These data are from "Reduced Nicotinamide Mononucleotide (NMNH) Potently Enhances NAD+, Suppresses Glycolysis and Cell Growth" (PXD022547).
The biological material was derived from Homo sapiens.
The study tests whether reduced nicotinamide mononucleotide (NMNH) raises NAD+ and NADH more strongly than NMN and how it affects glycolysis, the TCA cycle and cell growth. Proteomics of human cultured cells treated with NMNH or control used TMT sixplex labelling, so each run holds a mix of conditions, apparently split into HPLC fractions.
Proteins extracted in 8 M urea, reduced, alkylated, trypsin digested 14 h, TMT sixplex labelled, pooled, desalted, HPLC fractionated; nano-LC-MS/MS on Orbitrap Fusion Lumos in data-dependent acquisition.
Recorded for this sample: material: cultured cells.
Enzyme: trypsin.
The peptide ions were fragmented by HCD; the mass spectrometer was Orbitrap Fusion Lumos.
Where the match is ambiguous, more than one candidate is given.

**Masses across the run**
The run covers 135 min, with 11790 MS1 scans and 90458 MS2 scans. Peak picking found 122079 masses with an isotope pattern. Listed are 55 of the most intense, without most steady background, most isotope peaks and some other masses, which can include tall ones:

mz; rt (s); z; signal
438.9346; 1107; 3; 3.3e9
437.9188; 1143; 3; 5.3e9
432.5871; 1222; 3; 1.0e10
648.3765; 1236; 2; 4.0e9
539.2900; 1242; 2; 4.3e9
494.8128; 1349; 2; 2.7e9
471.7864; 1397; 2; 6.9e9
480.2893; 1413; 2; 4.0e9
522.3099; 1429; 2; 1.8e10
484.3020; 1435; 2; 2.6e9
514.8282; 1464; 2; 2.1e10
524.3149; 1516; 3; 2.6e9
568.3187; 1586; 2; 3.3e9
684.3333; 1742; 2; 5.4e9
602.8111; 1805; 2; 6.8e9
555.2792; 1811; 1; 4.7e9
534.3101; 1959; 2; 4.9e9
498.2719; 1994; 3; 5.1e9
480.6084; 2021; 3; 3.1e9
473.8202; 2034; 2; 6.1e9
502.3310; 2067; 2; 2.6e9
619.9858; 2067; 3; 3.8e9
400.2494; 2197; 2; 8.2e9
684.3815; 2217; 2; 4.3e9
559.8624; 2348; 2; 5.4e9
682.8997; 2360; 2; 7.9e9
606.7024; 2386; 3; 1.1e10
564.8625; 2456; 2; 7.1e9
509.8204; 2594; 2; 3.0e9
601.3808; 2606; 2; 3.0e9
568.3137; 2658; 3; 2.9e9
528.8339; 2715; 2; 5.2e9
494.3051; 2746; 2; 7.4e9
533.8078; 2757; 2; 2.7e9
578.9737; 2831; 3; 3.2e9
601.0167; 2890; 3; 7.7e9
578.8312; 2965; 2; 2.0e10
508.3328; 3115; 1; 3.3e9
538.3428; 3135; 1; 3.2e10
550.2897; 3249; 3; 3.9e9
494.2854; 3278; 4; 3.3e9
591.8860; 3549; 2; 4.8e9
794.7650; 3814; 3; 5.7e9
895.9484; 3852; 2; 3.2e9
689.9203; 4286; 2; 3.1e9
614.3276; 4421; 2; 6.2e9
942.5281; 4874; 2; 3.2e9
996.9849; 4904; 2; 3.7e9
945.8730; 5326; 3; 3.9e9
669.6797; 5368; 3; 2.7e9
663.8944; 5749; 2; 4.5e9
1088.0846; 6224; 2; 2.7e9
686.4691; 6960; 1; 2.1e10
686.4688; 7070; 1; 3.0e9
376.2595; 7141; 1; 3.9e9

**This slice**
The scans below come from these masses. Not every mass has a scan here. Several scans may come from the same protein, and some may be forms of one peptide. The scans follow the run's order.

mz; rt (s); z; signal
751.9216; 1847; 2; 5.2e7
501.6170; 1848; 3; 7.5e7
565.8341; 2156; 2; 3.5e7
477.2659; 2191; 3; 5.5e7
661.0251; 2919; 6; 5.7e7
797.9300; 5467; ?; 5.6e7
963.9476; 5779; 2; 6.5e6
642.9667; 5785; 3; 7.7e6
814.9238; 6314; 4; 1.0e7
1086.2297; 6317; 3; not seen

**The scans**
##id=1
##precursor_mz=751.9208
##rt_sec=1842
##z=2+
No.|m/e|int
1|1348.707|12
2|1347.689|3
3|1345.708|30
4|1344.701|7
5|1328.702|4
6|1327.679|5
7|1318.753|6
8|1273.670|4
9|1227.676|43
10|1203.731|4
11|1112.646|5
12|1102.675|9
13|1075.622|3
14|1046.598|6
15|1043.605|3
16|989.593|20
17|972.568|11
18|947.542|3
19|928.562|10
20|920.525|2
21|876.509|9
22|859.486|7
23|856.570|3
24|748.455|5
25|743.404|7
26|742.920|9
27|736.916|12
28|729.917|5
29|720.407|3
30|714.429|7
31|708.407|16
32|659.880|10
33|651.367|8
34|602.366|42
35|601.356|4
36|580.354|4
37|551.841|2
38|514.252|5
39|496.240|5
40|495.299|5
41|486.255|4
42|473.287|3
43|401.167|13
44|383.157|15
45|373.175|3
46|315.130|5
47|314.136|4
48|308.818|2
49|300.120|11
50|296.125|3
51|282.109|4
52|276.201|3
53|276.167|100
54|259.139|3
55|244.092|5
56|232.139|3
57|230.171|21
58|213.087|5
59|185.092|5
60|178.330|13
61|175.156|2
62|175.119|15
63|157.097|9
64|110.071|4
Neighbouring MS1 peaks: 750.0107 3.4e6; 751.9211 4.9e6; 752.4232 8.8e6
What each peak is: 157.10 is a2, 175.12 is y1, 185.09 is b2, 213.09 is PD internal, 230.17 is whole tag, 259.14 is y2-NH3, 276.17 is y2, 282.11 is b3-H2O, 296.13 is PDT-H2O internal, 300.12 is b3, 314.14 is PDT internal, 383.16 is b4-H2O, 401.17 is b4, 486.26 is a5, 495.30 is y6^2, 496.24 is b5-H2O, 514.25 is b5, 551.84 is y7^2, 602.37 is y8^2, 651.37 is y9-NH3^2, 659.88 is y9^2, 708.41 is y10^2, 714.43 is LQK(+229.16)D internal, 742.92 is p-H2O^2, 743.40 is p-NH3^2, 748.46 is y4, 859.49 is y5-NH3, 876.51 is y5, 972.57 is y6-NH3, 989.59 is y6, 1102.68 is y7, 1112.65 is b8, 1203.73 is y8, 1227.68 is b9, 1318.75 is y9
Top candidate: SPDTILQK(+229.16)DTR
Assignment confidence: 99%
Source protein: Eukaryotic translation initiation factor 2 subunit 2 (EIF2S2, P20042)

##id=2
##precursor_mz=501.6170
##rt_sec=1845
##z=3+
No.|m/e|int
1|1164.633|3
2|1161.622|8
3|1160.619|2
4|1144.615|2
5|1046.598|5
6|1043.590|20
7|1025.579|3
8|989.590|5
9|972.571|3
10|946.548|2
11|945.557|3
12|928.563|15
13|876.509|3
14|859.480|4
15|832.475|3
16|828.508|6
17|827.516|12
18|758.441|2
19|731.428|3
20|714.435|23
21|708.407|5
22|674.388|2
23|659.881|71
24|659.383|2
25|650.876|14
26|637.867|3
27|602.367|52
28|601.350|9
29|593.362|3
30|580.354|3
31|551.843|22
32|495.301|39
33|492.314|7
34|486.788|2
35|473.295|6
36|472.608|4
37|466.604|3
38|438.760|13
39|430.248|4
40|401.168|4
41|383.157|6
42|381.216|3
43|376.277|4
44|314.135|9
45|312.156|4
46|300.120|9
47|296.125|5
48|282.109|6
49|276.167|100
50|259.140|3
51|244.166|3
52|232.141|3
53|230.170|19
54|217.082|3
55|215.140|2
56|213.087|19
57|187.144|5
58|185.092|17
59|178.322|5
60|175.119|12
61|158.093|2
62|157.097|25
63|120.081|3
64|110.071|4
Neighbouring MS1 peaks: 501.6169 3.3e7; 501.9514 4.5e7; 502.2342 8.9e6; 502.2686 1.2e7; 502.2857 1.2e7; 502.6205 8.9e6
The same neutral mass as scan 1, at another charge and at about the same time. Shared peaks include scan 1's y2, y5, y6, y6^2, y7^2, y8^2, y9^2 and y10^2.
What each peak is: 157.10 is a2, 158.09 is y1-NH3, 175.12 is y1, 185.09 is b2, 187.14 is TI-CO internal, 213.09 is PD internal, 215.14 is TI internal, 217.08 is DT internal, 230.17 is whole tag, 259.14 is y2-NH3, 276.17 is y2, 282.11 is b3-H2O, 296.13 is PDT-H2O internal, 300.12 is b3, 314.14 is PDT internal, 383.16 is b4-H2O, 401.17 is b4, 430.25 is y5-NH3^2, 438.76 is y5^2, 472.61 is y10^3, 473.30 is K(+229.16)D internal, 486.79 is y6-NH3^2, 495.30 is y6^2, 551.84 is y7^2, 593.36 is y8-H2O^2, 601.35 is QK(+229.16)D internal, 602.37 is y8^2, 650.88 is y9-H2O^2, 659.88 is y9^2, 708.41 is y10^2, 714.44 is LQK(+229.16)D internal, 731.43 is y4-NH3, 859.48 is y5-NH3, 876.51 is y5, 972.57 is y6-NH3, 989.59 is y6
Top candidate: SPDTILQK(+229.16)DTR
Assignment confidence: 99%
Source protein: Eukaryotic translation initiation factor 2 subunit 2 (EIF2S2, P20042)

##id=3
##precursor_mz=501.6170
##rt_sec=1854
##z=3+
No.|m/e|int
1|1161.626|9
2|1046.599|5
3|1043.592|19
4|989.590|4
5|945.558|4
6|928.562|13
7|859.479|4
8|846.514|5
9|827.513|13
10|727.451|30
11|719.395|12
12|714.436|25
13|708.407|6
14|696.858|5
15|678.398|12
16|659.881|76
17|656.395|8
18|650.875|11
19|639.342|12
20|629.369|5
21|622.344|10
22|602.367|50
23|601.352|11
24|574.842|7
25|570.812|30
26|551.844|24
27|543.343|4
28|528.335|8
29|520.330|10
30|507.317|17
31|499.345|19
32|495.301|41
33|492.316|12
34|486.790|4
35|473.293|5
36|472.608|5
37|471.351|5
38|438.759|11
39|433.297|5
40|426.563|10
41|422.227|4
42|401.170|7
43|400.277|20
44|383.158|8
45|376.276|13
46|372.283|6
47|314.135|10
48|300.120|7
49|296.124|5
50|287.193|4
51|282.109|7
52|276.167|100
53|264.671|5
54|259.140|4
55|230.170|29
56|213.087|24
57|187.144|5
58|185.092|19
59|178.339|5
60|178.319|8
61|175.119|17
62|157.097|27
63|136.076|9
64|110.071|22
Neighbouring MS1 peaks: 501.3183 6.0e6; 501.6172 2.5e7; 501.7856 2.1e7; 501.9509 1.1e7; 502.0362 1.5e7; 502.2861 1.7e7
The same precursor as scan 2 and at about the same time. Shared peaks include that scan's y5^2, y6, y6^2, y7^2, y8^2, y9^2, y10^2 and y10^3.
What each peak is: 157.10 is a2, 175.12 is y1, 185.09 is b2, 213.09 is PD internal, 230.17 is whole tag, 259.14 is y2-NH3, 276.17 is y2, 282.11 is b3-H2O, 296.12 is PDT-H2O internal, 300.12 is b3, 314.14 is PDT internal, 383.16 is b4-H2O, 401.17 is b4, 438.76 is y5^2, 472.61 is y10^3, 473.29 is K(+229.16)D internal, 486.79 is y6-NH3^2, 495.30 is y6^2, 551.84 is y7^2, 601.35 is QK(+229.16)D internal, 602.37 is y8^2, 650.88 is y9-H2O^2, 659.88 is y9^2, 708.41 is y10^2, 714.44 is LQK(+229.16)D internal, 859.48 is y5-NH3, 989.59 is y6
Top candidate: SPDTILQK(+229.16)DTR
Assignment confidence: 99%
Source protein: Eukaryotic translation initiation factor 2 subunit 2 (EIF2S2, P20042)

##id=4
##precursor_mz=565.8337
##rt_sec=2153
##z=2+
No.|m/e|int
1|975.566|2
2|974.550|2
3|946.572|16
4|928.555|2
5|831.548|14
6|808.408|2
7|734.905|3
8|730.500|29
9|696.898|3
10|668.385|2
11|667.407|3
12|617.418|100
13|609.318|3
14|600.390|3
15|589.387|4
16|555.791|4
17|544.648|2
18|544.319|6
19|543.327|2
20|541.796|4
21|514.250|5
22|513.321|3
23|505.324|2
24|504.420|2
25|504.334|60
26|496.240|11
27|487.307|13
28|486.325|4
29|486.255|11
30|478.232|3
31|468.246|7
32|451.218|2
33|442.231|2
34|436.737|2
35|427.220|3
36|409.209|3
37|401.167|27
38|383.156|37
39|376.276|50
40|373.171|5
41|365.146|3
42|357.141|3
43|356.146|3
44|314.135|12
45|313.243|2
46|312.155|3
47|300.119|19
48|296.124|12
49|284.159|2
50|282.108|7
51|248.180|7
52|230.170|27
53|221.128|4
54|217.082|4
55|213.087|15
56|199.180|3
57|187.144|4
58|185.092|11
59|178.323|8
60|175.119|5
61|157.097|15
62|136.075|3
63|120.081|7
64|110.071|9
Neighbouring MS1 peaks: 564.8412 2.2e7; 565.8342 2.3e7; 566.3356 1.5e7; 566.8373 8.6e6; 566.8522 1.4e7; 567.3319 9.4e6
Compared with scan 1, the neutral mass is about 372.17 Da lighter. Shared peaks include that scan's b2, b3, b4 and b5. Shifted by that mass: that scan's y4 to 376.28 (y1 here), y5 to 504.33 (y2 here), y6 to 617.42 (y3 here), y7 to 730.50 (y4 here), y8 to 831.55 (y5 here).
What each peak is: 157.10 is a2, 185.09 is b2, 213.09 is PD internal, 217.08 is DT internal, 230.17 is whole tag, 282.11 is b3-H2O, 296.12 is PDT-H2O internal, 300.12 is b3, 314.14 is PDT internal, 373.17 is a4, 376.28 is y1, 383.16 is b4-H2O, 401.17 is b4, 427.22 is PDTI internal, 486.26 is a5, 486.33 is y2-H2O, 487.31 is y2-NH3, 496.24 is b5-H2O, 504.33 is y2, 514.25 is b5, 600.39 is y3-NH3, 609.32 is b6-H2O, 617.42 is y3, 730.50 is y4, 831.55 is y5, 946.57 is y6
Top candidate: SPDTILQK(+229.16)
Assignment confidence: 99%
Source protein: Eukaryotic translation initiation factor 2 subunit 2 (EIF2S2, P20042)

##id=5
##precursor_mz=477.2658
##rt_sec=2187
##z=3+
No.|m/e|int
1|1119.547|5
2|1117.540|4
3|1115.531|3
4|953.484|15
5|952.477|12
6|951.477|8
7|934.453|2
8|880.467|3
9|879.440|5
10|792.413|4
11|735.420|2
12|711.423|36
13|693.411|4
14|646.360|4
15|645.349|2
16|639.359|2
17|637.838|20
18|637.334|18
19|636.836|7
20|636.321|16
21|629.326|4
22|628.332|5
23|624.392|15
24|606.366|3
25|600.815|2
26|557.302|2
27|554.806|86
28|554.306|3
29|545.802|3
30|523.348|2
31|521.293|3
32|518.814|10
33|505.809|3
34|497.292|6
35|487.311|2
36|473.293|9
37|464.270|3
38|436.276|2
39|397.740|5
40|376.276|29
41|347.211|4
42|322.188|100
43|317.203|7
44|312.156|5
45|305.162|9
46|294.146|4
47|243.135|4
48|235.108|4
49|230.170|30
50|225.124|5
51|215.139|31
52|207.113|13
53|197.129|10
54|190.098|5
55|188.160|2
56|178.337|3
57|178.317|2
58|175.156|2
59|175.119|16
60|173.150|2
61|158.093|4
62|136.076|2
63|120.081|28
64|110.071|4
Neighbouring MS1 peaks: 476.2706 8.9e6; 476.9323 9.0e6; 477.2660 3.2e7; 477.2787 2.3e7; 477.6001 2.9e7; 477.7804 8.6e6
What each peak is: 120.08 is immonium F, 158.09 is y1-NH3, 175.12 is y1, 230.17 is whole tag, 305.16 is y2-NH3, 317.20 is b1, 322.19 is y2, 397.74 is y4^2, 436.28 is a2, 464.27 is b2, 473.29 is DK(+229.16) internal, 497.29 is b5^2, 521.29 is b3, 545.80 is b6-H2O^2, 554.81 is b6^2, 557.30 is y7^2, 636.32 is b4
Top candidate: (+229.16)-SFGDK(+229.16)DFR
Assignment confidence: 99%
Source protein: LIM and calponin homology domains-containing protein 1 (LIMCH1, Q9UPQ0)

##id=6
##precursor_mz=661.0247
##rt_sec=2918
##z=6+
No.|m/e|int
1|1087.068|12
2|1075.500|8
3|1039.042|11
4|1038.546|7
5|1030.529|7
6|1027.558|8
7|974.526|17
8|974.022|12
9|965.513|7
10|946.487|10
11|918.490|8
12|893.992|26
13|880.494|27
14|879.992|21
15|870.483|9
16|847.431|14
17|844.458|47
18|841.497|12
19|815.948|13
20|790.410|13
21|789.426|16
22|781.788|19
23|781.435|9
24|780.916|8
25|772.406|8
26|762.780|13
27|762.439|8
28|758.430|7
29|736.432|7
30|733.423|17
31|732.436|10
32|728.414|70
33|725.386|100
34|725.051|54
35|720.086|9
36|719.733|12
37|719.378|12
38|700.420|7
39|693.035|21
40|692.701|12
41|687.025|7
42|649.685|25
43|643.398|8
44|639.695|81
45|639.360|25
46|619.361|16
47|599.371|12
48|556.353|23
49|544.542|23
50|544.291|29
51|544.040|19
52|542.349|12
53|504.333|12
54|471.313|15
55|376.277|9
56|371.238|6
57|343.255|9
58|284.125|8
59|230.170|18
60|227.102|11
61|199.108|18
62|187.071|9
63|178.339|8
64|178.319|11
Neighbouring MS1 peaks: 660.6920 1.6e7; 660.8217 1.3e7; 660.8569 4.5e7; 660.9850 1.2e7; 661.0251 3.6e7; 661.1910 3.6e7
What each peak is: 187.07 is GE internal, 199.11 is PT internal, 227.10 is PE internal, 230.17 is whole tag, 284.13 is PEG internal, 343.26 is b1, 471.31 is b2, 542.35 is b3, 599.37 is b4, 649.69 is y17^3, 692.70 is y18^3, 693.04 is y18^3 13C, 700.42 is a5, 725.05 is y19^3, 725.39 is y12^2, 728.41 is b5, 758.43 is b10^2, 772.41 is y6-NH3, 780.92 is y13-NH3^2, 815.95 is b11^2, 841.50 is b6, 844.46 is b12^2, 893.99 is b13^2, 965.51 is y17-NH3^2, 974.02 is y17^2, 974.53 is y17^2 13C, 1027.56 is b8, 1038.55 is y18^2, 1039.04 is y18^2 13C, 1087.07 is y19^2
Top candidate: (+229.16)-IQAGEIGEMK(+229.16)DGVPEGAQLQGPVHRNPTYRPR picked at isotope +2
Assignment confidence: 90%
Source protein: Y-box-binding protein 3 (YBX3, P16989)

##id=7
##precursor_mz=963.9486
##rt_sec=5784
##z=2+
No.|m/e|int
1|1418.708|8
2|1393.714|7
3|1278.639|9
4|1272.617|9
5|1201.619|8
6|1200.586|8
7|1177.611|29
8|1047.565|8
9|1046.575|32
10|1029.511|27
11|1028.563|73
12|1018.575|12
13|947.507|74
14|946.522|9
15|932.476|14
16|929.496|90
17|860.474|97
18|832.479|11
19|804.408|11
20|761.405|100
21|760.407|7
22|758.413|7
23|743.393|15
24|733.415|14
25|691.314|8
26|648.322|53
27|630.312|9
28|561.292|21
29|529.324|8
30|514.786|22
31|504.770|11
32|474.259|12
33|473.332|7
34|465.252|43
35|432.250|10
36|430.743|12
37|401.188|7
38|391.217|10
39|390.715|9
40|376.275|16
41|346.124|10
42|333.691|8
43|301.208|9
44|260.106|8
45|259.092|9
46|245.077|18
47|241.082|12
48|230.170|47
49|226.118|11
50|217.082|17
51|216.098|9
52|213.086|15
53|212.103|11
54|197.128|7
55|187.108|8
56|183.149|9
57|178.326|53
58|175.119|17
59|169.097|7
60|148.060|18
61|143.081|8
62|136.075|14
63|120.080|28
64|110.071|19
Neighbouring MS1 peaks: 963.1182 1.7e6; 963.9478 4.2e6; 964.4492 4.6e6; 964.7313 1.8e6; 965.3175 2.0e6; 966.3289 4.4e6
What each peak is: 148.06 is y1, 169.10 is VS-H2O internal, 187.11 is VS internal, 217.08 is ES internal, 230.17 is whole tag, 241.08 is EE-H2O internal, 245.08 is DE internal, 259.09 is EE internal, 301.21 is b1, 346.12 is TDE internal, 432.25 is b2, 561.29 is b3, 630.31 is b4-H2O, 648.32 is b4, 733.42 is a5, 743.39 is b5-H2O, 761.41 is b5, 832.48 is a6, 860.47 is b6, 929.50 is b7-H2O, 947.51 is b7, 1018.58 is a8, 1028.56 is b8-H2O, 1046.58 is b8, 1177.61 is b9
Top candidate: (+229.16)-AMESLVSVMTDEEGAE
Assignment confidence: 99%
Source protein: Isoform 8 of Dystrophin (DMD, P11532-14) (or a close relative)

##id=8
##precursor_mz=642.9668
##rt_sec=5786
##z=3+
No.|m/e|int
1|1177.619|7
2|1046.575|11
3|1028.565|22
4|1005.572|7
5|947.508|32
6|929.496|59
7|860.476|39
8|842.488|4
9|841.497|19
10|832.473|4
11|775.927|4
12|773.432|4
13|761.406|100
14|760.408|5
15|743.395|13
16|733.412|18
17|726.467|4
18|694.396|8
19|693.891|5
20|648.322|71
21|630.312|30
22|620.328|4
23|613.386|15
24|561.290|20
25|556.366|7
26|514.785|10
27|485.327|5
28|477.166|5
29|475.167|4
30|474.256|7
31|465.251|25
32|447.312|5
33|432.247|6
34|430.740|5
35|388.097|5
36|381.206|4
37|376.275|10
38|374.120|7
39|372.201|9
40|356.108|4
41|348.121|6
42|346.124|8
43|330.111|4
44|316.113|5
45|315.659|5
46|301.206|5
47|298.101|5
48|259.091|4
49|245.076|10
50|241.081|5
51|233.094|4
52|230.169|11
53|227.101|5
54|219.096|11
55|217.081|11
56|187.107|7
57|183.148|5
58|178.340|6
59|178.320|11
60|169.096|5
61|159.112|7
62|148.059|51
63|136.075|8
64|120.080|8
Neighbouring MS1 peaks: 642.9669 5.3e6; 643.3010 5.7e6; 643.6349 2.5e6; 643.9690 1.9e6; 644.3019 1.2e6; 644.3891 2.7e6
The same neutral mass as scan 7, at another charge and at about the same time. The peaks in common include scan 7's b3, b4, b5, b6, b7, b8, b9 and y1.
What each peak is: 148.06 is y1, 159.11 is VS-CO internal, 169.10 is VS-H2O internal, 187.11 is VS internal, 217.08 is ES internal, 219.10 is y2, 230.17 is whole tag, 233.09 is MT internal, 241.08 is EE-H2O internal, 245.08 is DE internal, 259.09 is EE internal, 298.10 is EEG-H2O internal, 301.21 is b1, 316.11 is EEG internal, 330.11 is MES-H2O internal, 346.12 is TDE internal, 348.12 is MES internal, 356.11 is DEE-H2O internal, 374.12 is DEE internal, 432.25 is b2, 475.17 is TDEE internal, 477.17 is MTDE internal, 561.29 is b3, 620.33 is a4, 630.31 is b4-H2O, 648.32 is b4, 733.41 is a5, 743.40 is b5-H2O, 761.41 is b5, 860.48 is b6, 929.50 is b7-H2O, 947.51 is b7, 1028.57 is b8-H2O, 1046.58 is b8, 1177.62 is b9
Top candidate: (+229.16)-AMESLVSVMTDEEGAE
Assignment confidence: 99%
Source protein: Isoform 8 of Dystrophin (DMD, P11532-14) (or a close relative)

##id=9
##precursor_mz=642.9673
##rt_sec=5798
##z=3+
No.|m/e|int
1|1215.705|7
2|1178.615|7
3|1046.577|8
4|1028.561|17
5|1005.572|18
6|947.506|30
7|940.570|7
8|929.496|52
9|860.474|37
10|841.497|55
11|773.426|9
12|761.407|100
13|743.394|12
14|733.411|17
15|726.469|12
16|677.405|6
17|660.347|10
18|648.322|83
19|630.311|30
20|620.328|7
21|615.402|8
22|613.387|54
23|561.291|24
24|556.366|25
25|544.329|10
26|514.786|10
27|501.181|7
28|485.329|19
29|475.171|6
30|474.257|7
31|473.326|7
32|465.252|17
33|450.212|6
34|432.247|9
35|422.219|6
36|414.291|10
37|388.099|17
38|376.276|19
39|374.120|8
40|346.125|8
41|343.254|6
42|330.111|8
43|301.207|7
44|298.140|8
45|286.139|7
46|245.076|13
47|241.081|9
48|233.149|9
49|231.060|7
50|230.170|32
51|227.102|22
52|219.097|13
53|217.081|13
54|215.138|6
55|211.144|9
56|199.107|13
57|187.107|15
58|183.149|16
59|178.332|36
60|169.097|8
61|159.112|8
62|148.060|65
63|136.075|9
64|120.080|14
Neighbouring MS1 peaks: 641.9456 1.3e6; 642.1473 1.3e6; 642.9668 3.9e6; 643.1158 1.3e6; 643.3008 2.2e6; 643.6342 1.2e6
The same precursor as scan 8 and at about the same time. Shared peaks include scan 8's b3, b4, b5, b6, b7, b8, y1 and y2.
What each peak is: 148.06 is y1, 159.11 is VS-CO internal, 169.10 is VS-H2O internal, 187.11 is VS internal, 217.08 is ES internal, 219.10 is y2, 230.17 is whole tag, 245.08 is DE internal, 301.21 is b1, 346.13 is TDE internal, 374.12 is DEE internal, 432.25 is b2, 561.29 is b3, 620.33 is a4, 630.31 is b4-H2O, 648.32 is b4, 733.41 is a5, 743.39 is b5-H2O, 761.41 is b5, 860.47 is b6, 929.50 is b7-H2O, 947.51 is b7, 1028.56 is b8-H2O, 1046.58 is b8
Top candidate: (+229.16)-AMESLVSVMTDEEGAE
Assignment confidence: 99%
Source protein: Isoform 8 of Dystrophin (DMD, P11532-14) (or a close relative)

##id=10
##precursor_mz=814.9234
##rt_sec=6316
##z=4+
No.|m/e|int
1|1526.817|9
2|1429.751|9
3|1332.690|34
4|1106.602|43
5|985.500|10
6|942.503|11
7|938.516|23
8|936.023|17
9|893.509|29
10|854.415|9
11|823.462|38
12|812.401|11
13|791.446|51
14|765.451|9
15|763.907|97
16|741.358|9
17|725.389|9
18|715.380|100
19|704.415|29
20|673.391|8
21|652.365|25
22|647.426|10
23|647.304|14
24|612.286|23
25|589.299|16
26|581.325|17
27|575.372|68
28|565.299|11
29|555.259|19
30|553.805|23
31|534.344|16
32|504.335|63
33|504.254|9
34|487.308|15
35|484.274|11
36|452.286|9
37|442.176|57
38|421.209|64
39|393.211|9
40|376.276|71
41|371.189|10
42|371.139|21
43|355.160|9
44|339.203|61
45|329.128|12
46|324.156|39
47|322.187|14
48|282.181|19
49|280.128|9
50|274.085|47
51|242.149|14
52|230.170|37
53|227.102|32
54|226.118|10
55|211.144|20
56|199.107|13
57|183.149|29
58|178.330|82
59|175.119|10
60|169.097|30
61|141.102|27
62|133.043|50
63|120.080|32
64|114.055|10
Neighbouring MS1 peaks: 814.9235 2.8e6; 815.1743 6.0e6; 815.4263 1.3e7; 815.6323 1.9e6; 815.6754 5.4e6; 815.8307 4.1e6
What each peak is: 114.06 is b1, 120.08 is immonium F, 133.04 is immonium C(cam), 141.10 is PA-CO internal, 169.10 is PA internal, 183.15 is PL-CO internal, 199.11 is PE-CO internal, 211.14 is PL internal, 226.12 is QP internal, 227.10 is PE internal, 230.17 is whole tag, 242.15 is LQ internal, 274.09 is b2, 282.18 is PAL internal, 324.16 is PEP internal, 329.13 is C(+57.02)PA internal, 339.20 is LQP internal, 355.16 is QPE internal, 371.14 is b3, 376.28 is y1, 421.21 is PEPP internal, 442.18 is b4, 452.29 is LQPL internal, 487.31 is y2-NH3, 504.34 is y2, 553.81 is y8^2, 555.26 is b5, 565.30 is PLQPE internal, 575.37 is y3, 581.33 is PALGLE internal, 589.30 is PPPEPA internal, 612.29 is b6, 647.30 is PEPPPE internal, 704.42 is y4, 715.38 is y11^2, 763.91 is y12^2, 791.45 is y5, 854.42 is b8, 938.52 is y6, 1106.60 is y8, 1332.69 is y10, 1429.75 is y11, 1526.82 is y12
Top candidate: (+42.01)-AC(+57.02)PALGLEALQPLQPEPPPEPAFSEAQK(+229.16)
Assignment confidence: 99%
Source protein: LIM and calponin homology domains-containing protein 1 (LIMCH1, Q9UPQ0)

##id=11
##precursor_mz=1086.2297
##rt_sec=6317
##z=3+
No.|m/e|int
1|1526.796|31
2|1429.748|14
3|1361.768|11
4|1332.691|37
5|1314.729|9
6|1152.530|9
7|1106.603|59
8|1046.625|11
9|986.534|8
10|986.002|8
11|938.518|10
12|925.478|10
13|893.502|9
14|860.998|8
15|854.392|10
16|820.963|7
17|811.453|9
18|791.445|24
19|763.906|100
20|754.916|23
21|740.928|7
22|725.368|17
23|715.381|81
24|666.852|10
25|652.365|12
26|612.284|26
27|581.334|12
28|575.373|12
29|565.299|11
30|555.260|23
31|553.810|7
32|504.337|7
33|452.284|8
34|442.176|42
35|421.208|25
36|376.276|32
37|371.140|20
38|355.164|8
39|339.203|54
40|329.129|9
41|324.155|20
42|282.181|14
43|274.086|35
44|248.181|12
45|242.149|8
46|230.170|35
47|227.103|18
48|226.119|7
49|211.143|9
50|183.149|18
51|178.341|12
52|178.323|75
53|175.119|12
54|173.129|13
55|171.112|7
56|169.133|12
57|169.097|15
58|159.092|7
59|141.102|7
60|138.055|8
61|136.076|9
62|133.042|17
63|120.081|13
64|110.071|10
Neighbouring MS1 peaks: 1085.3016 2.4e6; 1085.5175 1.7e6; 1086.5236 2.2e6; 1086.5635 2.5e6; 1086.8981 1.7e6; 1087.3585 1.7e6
Same neutral mass as scan 10, in a different charge state and at about the same time. Recurring here: scan 10's y6, y8, y8^2, y10, y11, y11^2, y12 and y12^2.
What each peak is: 120.08 is immonium F, 133.04 is immonium C(cam), 141.10 is PA-CO internal, 169.10 is PA internal, 171.11 is LG internal, 183.15 is PL-CO internal, 211.14 is PL internal, 226.12 is QP internal, 227.10 is PE internal, 230.17 is whole tag, 242.15 is LQ internal, 274.09 is b2, 282.18 is PAL internal, 324.16 is PEP internal, 329.13 is C(+57.02)PA internal, 339.20 is LQP internal, 355.16 is QPE internal, 371.14 is b3, 376.28 is y1, 421.21 is PEPP internal, 442.18 is b4, 452.28 is LQPL internal, 504.34 is y2, 553.81 is y8^2, 555.26 is b5, 565.30 is PLQPE internal, 575.37 is y3, 581.33 is PALGLE internal, 612.28 is b6, 666.85 is y10^2, 715.38 is y11^2, 725.37 is b7, 763.91 is y12^2, 791.45 is y5, 938.52 is y6, 1106.60 is y8, 1332.69 is y10, 1429.75 is y11, 1526.80 is y12
Top candidate: (+42.01)-AC(+57.02)PALGLEALQPLQPEPPPEPAFSEAQK(+229.16)
Assignment confidence: 99%
Source protein: LIM and calponin homology domains-containing protein 1 (LIMCH1, Q9UPQ0)

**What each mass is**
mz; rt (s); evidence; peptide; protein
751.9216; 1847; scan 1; SPDTILQK(+229.16)DTR; EIF2S2
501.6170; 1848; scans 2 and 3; SPDTILQK(+229.16)DTR; EIF2S2
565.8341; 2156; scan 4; SPDTILQK(+229.16); EIF2S2
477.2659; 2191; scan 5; (+229.16)-SFGDK(+229.16)DFR; LIMCH1
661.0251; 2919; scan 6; (+229.16)-IQAGEIGEMK(+229.16)DGVPEGAQLQGPVHRNPTYRPR picked at isotope +2; YBX3
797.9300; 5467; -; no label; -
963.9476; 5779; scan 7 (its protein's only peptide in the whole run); (+229.16)-AMESLVSVMTDEEGAE; DMD (or a close relative) (rests on one peptide)
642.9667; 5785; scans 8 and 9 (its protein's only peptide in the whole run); (+229.16)-AMESLVSVMTDEEGAE; DMD (or a close relative) (rests on one peptide)
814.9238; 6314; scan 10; (+42.01)-AC(+57.02)PALGLEALQPLQPEPPPEPAFSEAQK(+229.16); LIMCH1
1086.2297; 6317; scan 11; (+42.01)-AC(+57.02)PALGLEALQPLQPEPPPEPAFSEAQK(+229.16); LIMCH1

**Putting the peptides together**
- Scans 1, 2, 3 and 4: 2 peptides of Eukaryotic translation initiation factor 2 subunit 2 (EIF2S2, P20042). These scans cover residues 286-296 of its 333 residues.
- Scans 5, 10 and 11: 2 peptides of LIM and calponin homology domains-containing protein 1 (LIMCH1, Q9UPQ0). These scans cover residues 2-29 and 38-45 of its 1083 residues.